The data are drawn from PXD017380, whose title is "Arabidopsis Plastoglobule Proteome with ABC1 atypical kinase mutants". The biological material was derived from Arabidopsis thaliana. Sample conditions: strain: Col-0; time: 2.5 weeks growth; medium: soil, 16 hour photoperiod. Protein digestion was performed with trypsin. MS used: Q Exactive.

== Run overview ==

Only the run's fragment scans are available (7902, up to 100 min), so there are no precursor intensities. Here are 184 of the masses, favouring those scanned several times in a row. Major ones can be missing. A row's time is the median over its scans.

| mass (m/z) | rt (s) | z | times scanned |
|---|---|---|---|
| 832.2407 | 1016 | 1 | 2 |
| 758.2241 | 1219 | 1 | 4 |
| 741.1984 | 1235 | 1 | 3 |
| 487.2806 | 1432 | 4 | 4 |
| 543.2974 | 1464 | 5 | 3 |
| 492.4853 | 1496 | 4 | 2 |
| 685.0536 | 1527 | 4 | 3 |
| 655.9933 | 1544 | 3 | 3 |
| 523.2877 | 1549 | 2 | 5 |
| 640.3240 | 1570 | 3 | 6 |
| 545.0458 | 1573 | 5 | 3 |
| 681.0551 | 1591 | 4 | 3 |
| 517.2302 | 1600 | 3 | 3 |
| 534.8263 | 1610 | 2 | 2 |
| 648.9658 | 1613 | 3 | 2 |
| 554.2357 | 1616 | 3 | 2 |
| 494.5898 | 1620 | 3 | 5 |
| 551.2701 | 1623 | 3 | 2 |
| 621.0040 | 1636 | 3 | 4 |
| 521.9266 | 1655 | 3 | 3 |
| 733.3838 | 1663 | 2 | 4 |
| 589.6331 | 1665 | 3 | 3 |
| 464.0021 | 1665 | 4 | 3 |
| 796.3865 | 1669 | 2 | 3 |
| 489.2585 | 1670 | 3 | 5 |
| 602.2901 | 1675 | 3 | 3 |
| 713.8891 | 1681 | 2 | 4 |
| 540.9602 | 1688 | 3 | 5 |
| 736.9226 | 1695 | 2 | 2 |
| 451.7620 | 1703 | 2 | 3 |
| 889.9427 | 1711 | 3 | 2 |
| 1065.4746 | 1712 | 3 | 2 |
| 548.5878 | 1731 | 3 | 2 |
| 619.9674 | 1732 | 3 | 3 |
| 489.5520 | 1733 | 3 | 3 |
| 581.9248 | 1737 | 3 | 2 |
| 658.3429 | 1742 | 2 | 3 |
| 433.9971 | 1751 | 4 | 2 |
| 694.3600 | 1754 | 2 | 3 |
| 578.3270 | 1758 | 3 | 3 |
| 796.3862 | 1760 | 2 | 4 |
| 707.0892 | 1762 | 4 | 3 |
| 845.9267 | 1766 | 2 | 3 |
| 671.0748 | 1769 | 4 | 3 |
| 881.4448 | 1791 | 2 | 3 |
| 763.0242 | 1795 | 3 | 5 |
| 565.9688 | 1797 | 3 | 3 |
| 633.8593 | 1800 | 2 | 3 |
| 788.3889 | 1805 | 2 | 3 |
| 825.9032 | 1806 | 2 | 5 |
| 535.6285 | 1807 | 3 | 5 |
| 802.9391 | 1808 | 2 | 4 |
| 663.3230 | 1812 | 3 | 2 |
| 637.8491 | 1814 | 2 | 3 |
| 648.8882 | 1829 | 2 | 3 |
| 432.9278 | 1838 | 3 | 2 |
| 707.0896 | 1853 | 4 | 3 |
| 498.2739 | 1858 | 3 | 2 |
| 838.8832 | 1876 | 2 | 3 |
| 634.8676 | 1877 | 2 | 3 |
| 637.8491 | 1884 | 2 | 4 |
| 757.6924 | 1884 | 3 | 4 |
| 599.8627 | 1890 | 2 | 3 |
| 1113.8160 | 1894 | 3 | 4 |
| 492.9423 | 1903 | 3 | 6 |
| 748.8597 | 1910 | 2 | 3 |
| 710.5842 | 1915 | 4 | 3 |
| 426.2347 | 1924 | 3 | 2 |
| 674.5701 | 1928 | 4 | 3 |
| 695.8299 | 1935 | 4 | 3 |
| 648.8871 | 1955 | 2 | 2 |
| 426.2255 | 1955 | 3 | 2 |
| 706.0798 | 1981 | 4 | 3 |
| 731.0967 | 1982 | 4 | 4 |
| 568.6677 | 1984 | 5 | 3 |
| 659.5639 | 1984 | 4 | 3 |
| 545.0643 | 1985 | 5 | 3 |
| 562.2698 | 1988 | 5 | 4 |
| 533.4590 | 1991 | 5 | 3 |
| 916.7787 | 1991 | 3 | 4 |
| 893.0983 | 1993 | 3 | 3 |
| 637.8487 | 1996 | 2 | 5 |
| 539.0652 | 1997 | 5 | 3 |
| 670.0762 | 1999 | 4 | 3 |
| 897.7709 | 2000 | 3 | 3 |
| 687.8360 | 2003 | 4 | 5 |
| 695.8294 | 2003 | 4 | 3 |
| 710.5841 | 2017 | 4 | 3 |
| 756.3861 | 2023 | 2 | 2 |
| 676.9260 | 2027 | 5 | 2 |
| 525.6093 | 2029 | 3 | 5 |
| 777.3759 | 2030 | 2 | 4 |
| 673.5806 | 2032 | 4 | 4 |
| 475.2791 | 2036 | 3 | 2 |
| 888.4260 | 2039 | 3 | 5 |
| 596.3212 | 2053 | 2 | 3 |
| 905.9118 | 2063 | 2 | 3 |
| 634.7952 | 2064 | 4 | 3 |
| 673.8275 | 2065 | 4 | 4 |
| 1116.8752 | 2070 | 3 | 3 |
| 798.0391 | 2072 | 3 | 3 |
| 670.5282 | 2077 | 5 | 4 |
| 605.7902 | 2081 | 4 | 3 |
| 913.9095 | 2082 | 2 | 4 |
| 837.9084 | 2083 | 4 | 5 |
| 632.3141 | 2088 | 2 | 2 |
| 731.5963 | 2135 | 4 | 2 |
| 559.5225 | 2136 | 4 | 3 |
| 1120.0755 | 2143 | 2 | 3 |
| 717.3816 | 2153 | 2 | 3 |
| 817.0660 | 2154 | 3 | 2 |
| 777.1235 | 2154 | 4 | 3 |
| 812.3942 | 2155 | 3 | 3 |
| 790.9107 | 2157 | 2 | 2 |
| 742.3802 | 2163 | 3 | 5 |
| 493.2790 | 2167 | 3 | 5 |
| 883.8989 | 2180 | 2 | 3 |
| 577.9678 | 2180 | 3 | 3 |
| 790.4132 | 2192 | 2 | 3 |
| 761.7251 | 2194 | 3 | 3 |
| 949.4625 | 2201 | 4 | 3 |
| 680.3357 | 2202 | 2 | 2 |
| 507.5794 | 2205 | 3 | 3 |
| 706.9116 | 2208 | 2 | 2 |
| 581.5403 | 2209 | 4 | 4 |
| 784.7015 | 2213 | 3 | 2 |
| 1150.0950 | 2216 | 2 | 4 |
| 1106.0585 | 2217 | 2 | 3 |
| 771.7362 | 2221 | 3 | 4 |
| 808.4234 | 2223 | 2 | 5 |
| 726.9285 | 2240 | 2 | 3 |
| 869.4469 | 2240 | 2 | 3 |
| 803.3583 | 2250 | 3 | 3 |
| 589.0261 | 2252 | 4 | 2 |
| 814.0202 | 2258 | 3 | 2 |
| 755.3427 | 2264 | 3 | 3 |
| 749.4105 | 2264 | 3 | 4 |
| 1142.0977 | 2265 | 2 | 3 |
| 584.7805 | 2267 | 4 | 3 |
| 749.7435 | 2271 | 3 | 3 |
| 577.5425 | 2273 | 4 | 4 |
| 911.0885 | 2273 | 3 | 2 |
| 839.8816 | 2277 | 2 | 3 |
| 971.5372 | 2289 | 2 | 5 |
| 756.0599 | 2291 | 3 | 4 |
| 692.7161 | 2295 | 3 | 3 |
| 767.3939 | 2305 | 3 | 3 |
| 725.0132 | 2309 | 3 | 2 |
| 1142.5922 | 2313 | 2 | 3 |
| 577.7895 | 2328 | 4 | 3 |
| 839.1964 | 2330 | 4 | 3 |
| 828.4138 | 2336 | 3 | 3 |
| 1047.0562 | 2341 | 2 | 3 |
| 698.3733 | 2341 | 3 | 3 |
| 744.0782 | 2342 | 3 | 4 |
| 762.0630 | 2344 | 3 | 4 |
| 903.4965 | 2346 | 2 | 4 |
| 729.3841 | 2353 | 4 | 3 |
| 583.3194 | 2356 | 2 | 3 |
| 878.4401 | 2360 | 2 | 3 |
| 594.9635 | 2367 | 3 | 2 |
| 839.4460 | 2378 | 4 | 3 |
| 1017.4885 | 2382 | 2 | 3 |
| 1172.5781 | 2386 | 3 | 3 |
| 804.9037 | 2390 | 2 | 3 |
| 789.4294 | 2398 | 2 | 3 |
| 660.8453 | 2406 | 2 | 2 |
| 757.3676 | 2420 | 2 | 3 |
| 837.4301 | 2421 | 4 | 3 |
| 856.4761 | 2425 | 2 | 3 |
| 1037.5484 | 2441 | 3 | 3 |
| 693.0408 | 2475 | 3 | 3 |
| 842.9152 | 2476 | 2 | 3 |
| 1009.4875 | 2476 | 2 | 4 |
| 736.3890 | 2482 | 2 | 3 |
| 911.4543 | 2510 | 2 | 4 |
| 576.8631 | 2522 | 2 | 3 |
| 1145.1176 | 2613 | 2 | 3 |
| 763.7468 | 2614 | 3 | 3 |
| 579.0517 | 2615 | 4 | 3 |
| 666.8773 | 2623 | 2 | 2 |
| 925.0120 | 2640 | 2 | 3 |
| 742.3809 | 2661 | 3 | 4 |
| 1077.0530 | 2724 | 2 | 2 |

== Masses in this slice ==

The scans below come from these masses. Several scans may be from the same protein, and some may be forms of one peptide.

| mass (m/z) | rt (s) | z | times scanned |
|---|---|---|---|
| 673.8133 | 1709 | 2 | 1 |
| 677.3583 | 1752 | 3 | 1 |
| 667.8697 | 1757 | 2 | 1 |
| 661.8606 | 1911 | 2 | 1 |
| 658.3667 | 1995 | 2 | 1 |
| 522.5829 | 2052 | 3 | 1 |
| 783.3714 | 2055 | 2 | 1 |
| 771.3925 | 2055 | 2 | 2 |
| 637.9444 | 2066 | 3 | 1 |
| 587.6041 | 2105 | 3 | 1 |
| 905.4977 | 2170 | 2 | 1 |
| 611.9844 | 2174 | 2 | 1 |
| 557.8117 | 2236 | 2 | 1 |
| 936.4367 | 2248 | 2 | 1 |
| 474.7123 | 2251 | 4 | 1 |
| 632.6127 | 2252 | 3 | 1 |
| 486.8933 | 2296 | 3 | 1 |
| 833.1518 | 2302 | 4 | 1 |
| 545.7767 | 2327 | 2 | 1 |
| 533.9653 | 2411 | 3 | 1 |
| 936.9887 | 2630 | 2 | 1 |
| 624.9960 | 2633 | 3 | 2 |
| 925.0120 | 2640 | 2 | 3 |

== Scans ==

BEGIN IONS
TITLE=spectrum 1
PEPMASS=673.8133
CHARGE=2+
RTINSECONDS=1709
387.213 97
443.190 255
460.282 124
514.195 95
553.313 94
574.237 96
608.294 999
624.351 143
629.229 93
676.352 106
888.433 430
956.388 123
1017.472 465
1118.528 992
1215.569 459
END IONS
Hits:
#1 MPTEDPTDEALK (confident)
Annotated peaks: 608.294 y11++, 1118.528 y10, 1017.472 y9, 1215.569 y11, 888.433 y8, 460.282 y4, 676.352 y6, 387.213 y7++

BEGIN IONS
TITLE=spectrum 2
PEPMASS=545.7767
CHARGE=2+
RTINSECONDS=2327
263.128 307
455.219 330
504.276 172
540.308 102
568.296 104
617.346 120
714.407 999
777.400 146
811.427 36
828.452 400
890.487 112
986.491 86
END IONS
Hits:
#1 DFNPLEDLK (confident)
Annotated peaks: 714.407 y6, 828.452 y7, 504.276 y4, 617.346 y5, 568.296 internal PLEDL, 811.427 y7-NH3

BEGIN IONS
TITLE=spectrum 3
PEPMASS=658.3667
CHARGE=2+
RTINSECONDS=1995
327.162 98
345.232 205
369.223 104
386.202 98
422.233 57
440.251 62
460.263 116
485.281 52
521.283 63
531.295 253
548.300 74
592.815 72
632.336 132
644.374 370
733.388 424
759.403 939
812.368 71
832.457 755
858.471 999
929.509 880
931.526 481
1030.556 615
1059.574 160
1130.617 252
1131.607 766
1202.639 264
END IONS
Hits:
#1 IATTAVDIADVAR (confident)
Annotated peaks: 858.471 y8, 759.403 y7, 929.509 y9, 1131.607 y11, 1030.556 y10, 644.374 y6, 1202.639 y12, 531.295 y5, 592.815 y12-H2O++, 440.251 b5-H2O

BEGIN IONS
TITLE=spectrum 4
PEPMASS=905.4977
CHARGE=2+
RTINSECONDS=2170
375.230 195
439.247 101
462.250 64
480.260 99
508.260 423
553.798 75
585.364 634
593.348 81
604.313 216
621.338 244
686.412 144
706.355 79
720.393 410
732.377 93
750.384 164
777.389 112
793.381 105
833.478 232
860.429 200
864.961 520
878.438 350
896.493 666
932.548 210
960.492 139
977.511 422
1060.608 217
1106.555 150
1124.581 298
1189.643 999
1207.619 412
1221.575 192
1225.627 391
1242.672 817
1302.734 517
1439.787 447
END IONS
Hits:
#1 ELQHIEQVFTPLVEK (confident)
Annotated peaks: 1189.643 y10, 896.493 precursor-H2O++, 585.364 y5, 1302.734 y11, 1439.787 y12, 508.260 b4, 977.511 b8, 1207.619 b10-H2O, 720.393 y12++, 1225.627 b10, 878.438 b7, 1124.581 b9, 621.338 b5, 833.478 y7, 1060.608 y9, 604.313 b5-NH3, 932.548 y8, 860.429 b7-H2O, 375.230 y3, 750.384 b6, 1106.555 b9-H2O, 686.412 y6, 960.492 b8-NH3, 480.260 b8-H2O++, 732.377 b6-H2O, 593.348 a5

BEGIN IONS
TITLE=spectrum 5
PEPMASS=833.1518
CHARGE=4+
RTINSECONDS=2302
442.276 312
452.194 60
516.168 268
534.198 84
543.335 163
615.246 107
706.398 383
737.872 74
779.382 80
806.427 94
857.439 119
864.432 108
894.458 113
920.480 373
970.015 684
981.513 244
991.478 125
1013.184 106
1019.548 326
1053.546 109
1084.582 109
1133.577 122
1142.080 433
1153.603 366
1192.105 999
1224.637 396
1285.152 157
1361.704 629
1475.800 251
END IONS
Hits:
#1 EM[Oxidation]QEVEGQTDEVVLDHLHATAFQYTPLGR (fairly confident)
Annotated peaks: 1192.105 y21++, 970.015 y17++, 1361.704 y12, 1224.637 y11, 706.398 y6, 920.480 y16++, 1153.603 y10, 1019.548 y18++, 442.276 y4, 516.168 b4-H2O, 981.513 y8, 543.335 y5, 615.246 b5-H2O, 806.427 y14++

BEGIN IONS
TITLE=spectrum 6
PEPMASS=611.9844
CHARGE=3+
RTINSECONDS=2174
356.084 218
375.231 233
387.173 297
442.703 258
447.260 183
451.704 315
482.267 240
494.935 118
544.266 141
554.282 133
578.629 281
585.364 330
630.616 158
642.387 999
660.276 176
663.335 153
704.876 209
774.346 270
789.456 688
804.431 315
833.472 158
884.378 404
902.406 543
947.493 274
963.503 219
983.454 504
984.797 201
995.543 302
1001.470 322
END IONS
Hits:
#1 ELQHIEQVFTPLVEK with an aluminium ion in place of three protons (+23.958 Da); the site is not settled (tentative)
Annotated peaks: 902.406 b7, 983.454 b8-H2O, 884.378 b7-H2O, 585.364 y5, 1001.470 b8, 451.704 b7++, 774.346 b6, 442.703 b7-H2O++, 375.231 y3, 833.472 y7

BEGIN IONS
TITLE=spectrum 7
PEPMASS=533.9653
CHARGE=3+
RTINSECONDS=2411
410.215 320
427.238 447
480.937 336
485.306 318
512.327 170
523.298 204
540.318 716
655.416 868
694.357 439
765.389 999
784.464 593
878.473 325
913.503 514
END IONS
Hits:
#1 AIQNLFEEGIQLPK (fairly confident)
Annotated peaks: 655.416 y6, 540.318 b5, 784.464 y7, 913.503 y8, 427.238 b4, 485.306 y4, 523.298 b5-NH3

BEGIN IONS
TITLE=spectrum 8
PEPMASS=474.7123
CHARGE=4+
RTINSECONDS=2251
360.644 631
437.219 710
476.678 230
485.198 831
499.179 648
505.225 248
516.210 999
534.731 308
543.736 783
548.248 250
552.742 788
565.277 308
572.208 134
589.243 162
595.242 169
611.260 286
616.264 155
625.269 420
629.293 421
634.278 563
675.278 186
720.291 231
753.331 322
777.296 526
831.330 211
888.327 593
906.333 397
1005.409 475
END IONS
Hits:
#1 SAENNLYVVEGMQFDR plus an aluminium ion in place of three protons (+23.958 Da), site not determined (fairly confident)
Annotated peaks: 516.210 b5, 552.742 y9++, 543.736 y9-H2O++, 437.219 y3, 499.179 b5-NH3, 888.327 y7-H2O, 634.278 y10++, 1005.409 y8, 629.293 b6, 625.269 y10-H2O++, 906.333 y7, 753.331 y6, 565.277 y4, 548.248 y4-NH3

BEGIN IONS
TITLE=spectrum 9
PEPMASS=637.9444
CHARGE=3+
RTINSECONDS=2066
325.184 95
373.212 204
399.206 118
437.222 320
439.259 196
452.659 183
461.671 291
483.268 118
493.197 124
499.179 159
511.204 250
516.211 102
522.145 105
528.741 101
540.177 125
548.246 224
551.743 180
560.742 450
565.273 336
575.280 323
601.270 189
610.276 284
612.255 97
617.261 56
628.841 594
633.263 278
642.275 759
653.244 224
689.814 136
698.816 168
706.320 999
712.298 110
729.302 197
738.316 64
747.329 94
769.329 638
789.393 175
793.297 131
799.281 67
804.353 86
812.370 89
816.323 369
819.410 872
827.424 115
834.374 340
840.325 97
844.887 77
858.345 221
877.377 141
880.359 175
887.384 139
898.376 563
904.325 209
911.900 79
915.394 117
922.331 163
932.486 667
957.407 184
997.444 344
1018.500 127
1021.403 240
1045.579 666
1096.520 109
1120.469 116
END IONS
Relative to scan 8, the neutral mass is about 15.99 Da heavier. Recurring here: that scan's b5, y3 and y4. Shifted by that mass, divided by the ion's charge: scan 8's y6 to 769.329, y7 to 922.331, y8 to 1021.403, y9++ to 560.742, y10++ to 642.275.
Hits:
#1 SAENNLYVVEGM[Oxidation]QFDR, carrying an aluminium ion in place of three protons (+23.958 Da) at an undetermined site (fairly confident)
Annotated peaks: 642.275 y10++, 769.329 y6, 560.742 y9++, 565.273 y4, 437.222 y3, 461.671 y7++, 610.276 y10-CH4SO++, 633.263 y10-H2O++, 511.204 y8++, 1021.403 y8, 548.246 y4-NH3, 904.325 y7-H2O, 957.407 y8-CH4SO, 452.659 y7-H2O++, 551.743 y9-H2O++, 698.816 y11++, 922.331 y7, 499.179 b5-NH3, 877.377 y14++, 689.814 y11-H2O++, 1120.469 y9, 712.298 y5, 516.211 b5, 528.741 y9-CH4SO++, 612.255 b6-NH3, 747.329 y12-NH3++, 804.353 y13-NH3++

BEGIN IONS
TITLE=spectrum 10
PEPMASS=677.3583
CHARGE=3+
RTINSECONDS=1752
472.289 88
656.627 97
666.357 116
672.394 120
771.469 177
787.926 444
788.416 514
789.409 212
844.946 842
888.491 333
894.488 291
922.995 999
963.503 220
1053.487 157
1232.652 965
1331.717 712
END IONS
Hits:
#1 NAGVNGSVVSEKVLSNDNVK (fairly confident)
Annotated peaks: 922.995 y18++, 1232.652 y11, 844.946 y16++, 1331.717 y12, 787.926 y15++, 888.491 y8, 894.488 y17++, 789.409 y7, 666.357 y12++

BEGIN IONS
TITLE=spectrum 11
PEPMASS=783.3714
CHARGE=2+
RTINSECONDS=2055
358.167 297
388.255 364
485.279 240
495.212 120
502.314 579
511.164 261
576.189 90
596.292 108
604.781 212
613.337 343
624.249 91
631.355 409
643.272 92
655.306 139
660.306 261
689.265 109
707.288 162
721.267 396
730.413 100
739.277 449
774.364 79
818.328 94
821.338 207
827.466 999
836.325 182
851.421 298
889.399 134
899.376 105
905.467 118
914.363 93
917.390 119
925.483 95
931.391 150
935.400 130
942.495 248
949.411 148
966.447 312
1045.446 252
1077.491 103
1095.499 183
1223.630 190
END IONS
Hits:
#1 EVELEDPVENIGAK with an aluminium ion in place of three protons (+23.958 Da); the site is not settled (fairly confident)
Annotated peaks: 827.466 y8, 739.277 b6, 721.267 b6-H2O, 388.255 y4, 613.337 y6-H2O, 358.167 b3, 511.164 internal ELE[Cation:Al]D, 660.306 y12-H2O++, 942.495 y9, 485.279 y5-NH3, 1095.499 y10, 836.325 b7, 935.400 b8, 917.390 b8-H2O, 1077.491 y10-H2O, 730.413 y7, 624.249 b5, 774.364 precursor-H2O++

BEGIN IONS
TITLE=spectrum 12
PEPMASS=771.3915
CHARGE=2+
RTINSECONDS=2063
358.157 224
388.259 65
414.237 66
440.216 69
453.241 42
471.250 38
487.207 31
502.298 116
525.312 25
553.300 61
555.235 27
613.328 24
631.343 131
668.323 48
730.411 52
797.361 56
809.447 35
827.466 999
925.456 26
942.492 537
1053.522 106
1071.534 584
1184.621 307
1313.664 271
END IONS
Relative to scan 11, the neutral mass is about 23.96 Da lighter. Shared peaks include that scan's y4, y7, y8 and y9. Shifted by that mass: scan 11's y10 to 1071.534.
Hits:
#1 EVELEDPVENIGAK (confident)
Annotated peaks: 827.466 y8, 1071.534 y10, 942.492 y9, 1184.621 y11, 1313.664 y12, 631.343 y6, 502.298 y5, 1053.522 y10-H2O, 440.216 internal PVEN, 414.237 y8++, 388.259 y4, 553.300 internal PVENI, 730.411 y7, 453.241 b4-H2O, 471.250 b4, 809.447 y8-H2O, 487.207 internal ELED, 613.328 y6-H2O

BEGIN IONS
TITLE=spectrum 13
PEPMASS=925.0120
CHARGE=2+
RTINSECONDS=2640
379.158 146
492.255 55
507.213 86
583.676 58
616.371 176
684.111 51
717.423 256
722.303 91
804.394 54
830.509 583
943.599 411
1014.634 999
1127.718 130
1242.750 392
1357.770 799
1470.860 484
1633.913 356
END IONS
Hits:
#1 SQYLDDIAILTGATVIR (confident)
Annotated peaks: 1014.634 y10, 1357.770 y13, 830.509 y8, 1470.860 y14, 943.599 y9, 1242.750 y12, 1633.913 y15, 717.423 y7, 616.371 y6, 379.158 b3, 1127.718 y11, 722.303 b6, 507.213 internal YLDD, 492.255 b4

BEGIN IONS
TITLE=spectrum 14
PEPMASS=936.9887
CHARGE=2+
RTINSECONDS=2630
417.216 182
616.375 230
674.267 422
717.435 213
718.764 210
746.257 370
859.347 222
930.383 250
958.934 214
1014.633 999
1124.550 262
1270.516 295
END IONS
Hits:
#1 SQYLDDIAILTGATVIR with an aluminium ion in place of three protons (+23.958 Da) (unlocalised) (tentative)
Annotated peaks: 1014.633 y10, 746.257 b6, 930.383 b8, 616.375 y6, 859.347 b7, 717.435 y7

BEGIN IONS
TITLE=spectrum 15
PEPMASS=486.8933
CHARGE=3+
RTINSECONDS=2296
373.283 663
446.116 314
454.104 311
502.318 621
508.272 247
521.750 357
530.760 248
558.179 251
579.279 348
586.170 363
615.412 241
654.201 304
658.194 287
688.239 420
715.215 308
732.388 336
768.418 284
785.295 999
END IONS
Hits:
#1 GDEPYEELEILK, carrying an aluminium ion in place of three protons (+23.958 Da) at an undetermined site (fairly confident)
Annotated peaks: 785.295 internal PYE[Cation:Al]ELE, 373.283 y3, 502.318 y4, 521.750 y8-H2O++, 579.279 y9++, 446.116 internal YE[Cation:Al]E, 715.215 b6, 530.760 y8++, 615.412 y5

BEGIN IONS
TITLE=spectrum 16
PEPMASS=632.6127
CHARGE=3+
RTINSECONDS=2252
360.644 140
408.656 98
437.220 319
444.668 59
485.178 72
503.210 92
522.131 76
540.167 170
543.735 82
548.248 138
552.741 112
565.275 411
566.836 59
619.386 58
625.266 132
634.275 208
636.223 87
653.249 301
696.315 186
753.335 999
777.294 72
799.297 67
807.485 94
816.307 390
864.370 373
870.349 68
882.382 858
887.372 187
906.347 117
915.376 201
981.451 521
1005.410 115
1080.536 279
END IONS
The same neutral mass as scan 8, at another charge and at about the same time. A modification may sit on another residue here, which would move the fragments between the two sites. The peaks in common include scan 8's y3, y4 and y6.
Hits:
#1 SAENNLYVVEGMQFDR with an aluminium ion in place of three protons (+23.958 Da) (unlocalised) (fairly confident)
Annotated peaks: 753.335 y6, 882.382 y7, 981.451 y8, 565.275 y4, 816.307 b7, 864.370 y7-H2O, 437.220 y3, 653.249 b6, 1080.536 y9, 915.376 b8, 696.315 y5, 540.167 b5, 548.248 y4-NH3, 636.223 b6-NH3, 799.297 b7-NH3

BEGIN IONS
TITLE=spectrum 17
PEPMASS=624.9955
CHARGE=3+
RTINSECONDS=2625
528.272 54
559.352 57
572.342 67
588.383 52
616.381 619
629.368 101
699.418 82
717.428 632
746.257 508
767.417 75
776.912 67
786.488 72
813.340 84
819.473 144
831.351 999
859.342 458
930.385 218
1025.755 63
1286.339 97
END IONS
Hits:
#1 SQYLDDIAILTGATVIR, carrying an aluminium ion in place of three protons (+23.958 Da) at an undetermined site (tentative)
Annotated peaks: 831.351 a7, 717.428 y7, 616.381 y6, 746.257 b6, 859.342 b7, 930.385 b8, 699.418 y7-H2O, 559.352 y5

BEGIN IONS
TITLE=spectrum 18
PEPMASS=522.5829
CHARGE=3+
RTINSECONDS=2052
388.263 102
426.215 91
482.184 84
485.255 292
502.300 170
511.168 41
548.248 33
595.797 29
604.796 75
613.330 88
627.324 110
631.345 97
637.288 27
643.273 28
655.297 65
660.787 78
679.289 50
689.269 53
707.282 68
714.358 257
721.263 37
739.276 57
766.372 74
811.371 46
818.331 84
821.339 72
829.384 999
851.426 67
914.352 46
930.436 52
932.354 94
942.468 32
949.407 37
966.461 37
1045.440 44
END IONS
Compared with scan 12, the neutral mass is about 23.96 Da heavier. The peaks in common include that scan's y4 and y5. Shifted by that mass, divided by the ion's charge: that scan's y6 to 655.297, y8 to 851.426, y8++ to 426.215, y9 to 966.461.
Hits:
#1 EVELEDPVENIGAK with an aluminium ion in place of three protons (+23.958 Da); the site is not settled (fairly confident)
Annotated peaks: 502.300 y5, 388.263 y4, 426.215 y8++, 660.787 y12-NH3++, 604.796 y11++, 851.426 y8, 655.297 y6, 966.461 y9, 949.407 y9-NH3, 548.248 y10++, 595.797 y11-H2O++, 637.288 y6-H2O

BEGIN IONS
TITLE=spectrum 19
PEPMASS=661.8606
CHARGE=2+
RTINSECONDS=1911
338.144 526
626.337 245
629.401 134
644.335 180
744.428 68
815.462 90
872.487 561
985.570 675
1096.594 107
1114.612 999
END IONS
Hits:
#1 AHELGADLVEIR (confident)
Annotated peaks: 1114.612 y10, 985.570 y9, 872.487 y8, 338.144 b3, 626.337 y11++, 629.401 y5, 1096.594 y10-H2O, 815.462 y7, 744.428 y6

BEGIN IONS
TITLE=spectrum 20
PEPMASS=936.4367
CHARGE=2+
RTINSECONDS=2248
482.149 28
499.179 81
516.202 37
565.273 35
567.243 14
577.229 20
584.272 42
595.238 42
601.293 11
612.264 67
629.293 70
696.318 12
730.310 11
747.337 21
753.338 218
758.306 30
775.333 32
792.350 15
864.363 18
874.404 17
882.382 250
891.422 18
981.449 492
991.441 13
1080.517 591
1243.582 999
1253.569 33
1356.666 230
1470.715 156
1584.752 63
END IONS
Compared with scan 16, this peptide measures about 23.96 Da lighter. The peaks in common include that scan's y4, y5, y6, y7, y8 and y9. Moved by the same mass: scan 16's b5 to 516.202, b6 to 629.293, b7 to 792.350, b8 to 891.422.
Hits:
#1 SAENNLYVVEGMQFDR (confident)
Annotated peaks: 1243.582 y10, 1080.517 y9, 981.449 y8, 882.382 y7, 1356.666 y11, 753.338 y6, 1470.715 y12, 499.179 b5-NH3, 629.293 b6, 612.264 b6-NH3, 1584.752 y13, 516.202 b5, 565.273 y4, 775.333 b7-NH3, 864.363 y7-H2O, 891.422 b8, 874.404 b8-NH3, 792.350 b7, 696.318 y5, 601.293 a6

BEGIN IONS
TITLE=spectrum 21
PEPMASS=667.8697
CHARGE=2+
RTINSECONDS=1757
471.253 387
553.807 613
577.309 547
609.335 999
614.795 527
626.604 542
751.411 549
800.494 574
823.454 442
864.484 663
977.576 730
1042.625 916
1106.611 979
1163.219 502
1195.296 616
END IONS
Hits:
#1 VEELIM[Oxidation]DTLKK (fairly confident)
Annotated peaks: 609.335 y10-H2O++, 1106.611 y9, 977.576 y8, 864.484 y7, 553.807 y9++, 800.494 y7-CH4SO, 751.411 y6, 471.253 b4

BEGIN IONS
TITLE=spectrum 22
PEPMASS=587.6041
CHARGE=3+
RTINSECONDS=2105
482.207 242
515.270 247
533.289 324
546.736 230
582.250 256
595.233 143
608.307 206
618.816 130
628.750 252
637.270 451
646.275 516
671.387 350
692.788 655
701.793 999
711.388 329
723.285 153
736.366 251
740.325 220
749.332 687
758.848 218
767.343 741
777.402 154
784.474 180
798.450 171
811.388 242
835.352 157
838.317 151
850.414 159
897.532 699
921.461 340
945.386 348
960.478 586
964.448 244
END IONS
Hits:
#1 NLIEQAEQDYEKEK plus an aluminium ion in place of three protons (+23.958 Da), site not determined (tentative)
Annotated peaks: 701.793 y11-H2O++, 767.343 y12++, 646.275 y10++, 637.270 y10-H2O++, 945.386 y7-H2O, 533.289 y4, 582.250 y9++, 482.207 y7++, 546.736 y8++, 835.352 y6

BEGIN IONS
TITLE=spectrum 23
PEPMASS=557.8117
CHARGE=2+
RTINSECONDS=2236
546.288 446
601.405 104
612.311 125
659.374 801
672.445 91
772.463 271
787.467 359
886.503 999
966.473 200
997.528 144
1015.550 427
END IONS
Hits:
#1 VENLLEELR (confident)
Annotated peaks: 886.503 y7, 659.374 y5, 546.288 y4, 1015.550 y8, 772.463 y6, 997.528 y8-H2O

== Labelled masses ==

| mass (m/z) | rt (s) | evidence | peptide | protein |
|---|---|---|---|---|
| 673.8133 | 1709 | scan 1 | MPTEDPTDEALK | LOX2 |
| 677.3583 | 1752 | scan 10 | NAGVNGSVVSEKVLSNDNVK | CPN60B1 |
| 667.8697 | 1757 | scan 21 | VEELIM[Oxidation]DTLKK | PREP1 |
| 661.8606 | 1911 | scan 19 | AHELGADLVEIR | EMB3004 |
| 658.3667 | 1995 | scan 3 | IATTAVDIADVAR | EMB3004 |
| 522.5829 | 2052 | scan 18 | EVELEDPVENIGAK + an aluminium ion in place of three protons (+23.958 Da) (site open) | CPN60B1 (or a close relative) |
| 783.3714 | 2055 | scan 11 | EVELEDPVENIGAK with an aluminium ion in place of three protons (+23.958 Da); the site is not settled | CPN60B1 (or a close relative) |
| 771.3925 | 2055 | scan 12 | EVELEDPVENIGAK | CPN60B1 (or a close relative) |
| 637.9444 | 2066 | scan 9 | SAENNLYVVEGM[Oxidation]QFDR plus an aluminium ion in place of three protons (+23.958 Da), site not determined | CPN60B1 (or a close relative) |
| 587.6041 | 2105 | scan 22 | NLIEQAEQDYEKEK with an aluminium ion in place of three protons (+23.958 Da); the site is not settled (only a guess) | CPN60B1 (or a close relative), if the peptide is right |
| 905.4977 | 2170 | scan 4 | ELQHIEQVFTPLVEK | ISPG |
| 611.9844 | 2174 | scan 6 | ELQHIEQVFTPLVEK + an aluminium ion in place of three protons (+23.958 Da) (site open) (only a guess) | ISPG, if the peptide is right |
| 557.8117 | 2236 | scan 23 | VENLLEELR | EMB86 |
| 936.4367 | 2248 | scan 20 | SAENNLYVVEGMQFDR | CPN60B1 (or a close relative) |
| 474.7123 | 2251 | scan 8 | SAENNLYVVEGMQFDR with an aluminium ion in place of three protons (+23.958 Da) (unlocalised) | CPN60B1 (or a close relative) |
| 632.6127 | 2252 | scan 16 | SAENNLYVVEGMQFDR + an aluminium ion in place of three protons (+23.958 Da) (site open) | CPN60B1 (or a close relative) |
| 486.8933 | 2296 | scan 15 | GDEPYEELEILK plus an aluminium ion in place of three protons (+23.958 Da), site not determined | ISPG |
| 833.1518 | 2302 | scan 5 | EM[Oxidation]QEVEGQTDEVVLDHLHATAFQYTPLGR | MPPbeta |
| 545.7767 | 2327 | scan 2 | DFNPLEDLK | EMB3004 |
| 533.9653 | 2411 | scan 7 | AIQNLFEEGIQLPK | LOX2 |
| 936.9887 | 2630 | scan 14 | SQYLDDIAILTGATVIR with an aluminium ion in place of three protons (+23.958 Da); the site is not settled (only a guess) | CPN60B1 (or a close relative), if the peptide is right |
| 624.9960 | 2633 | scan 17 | SQYLDDIAILTGATVIR and an aluminium ion in place of three protons (+23.958 Da), position not fixed by the fragments (only a guess) | CPN60B1 (or a close relative), if the peptide is right |
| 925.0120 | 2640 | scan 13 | SQYLDDIAILTGATVIR | CPN60B1 (or a close relative) |

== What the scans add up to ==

- Scans 1 and 7: 2 peptides of Lipoxygenase 2, chloroplastic (LOX2, P38418). These scans cover residues 343-356 and 771-782 of its 896 residues.
- Scans 2, 3 and 19: 3 peptides of Bifunctional 3-dehydroquinate dehydratase/shikimate dehydrogenase, chloroplastic (EMB3004, Q9SQT8). These scans cover residues 115-126, 132-140 and 242-254 of its 603 residues.
- Scans 4 and 15: 2 peptides of 4-hydroxy-3-methylbut-2-en-1-yl diphosphate synthase (ferredoxin), chloroplastic (ISPG, F4K0E8). These scans cover residues 211-225 and 523-534 of its 741 residues. Scan 6 may belong here too.
- Scans 8, 9, 10, 11, 12, 13, 16, 18 and 20: 4 peptides of Chaperonin 60 subunit beta 1, chloroplastic (CPN60B1, P21240). These scans cover residues 114-127, 236-251, 340-356 and 513-532 of its 600 residues. 3 of the peptides could also come from a close relative. Scans 14, 17 and 22 may belong here too.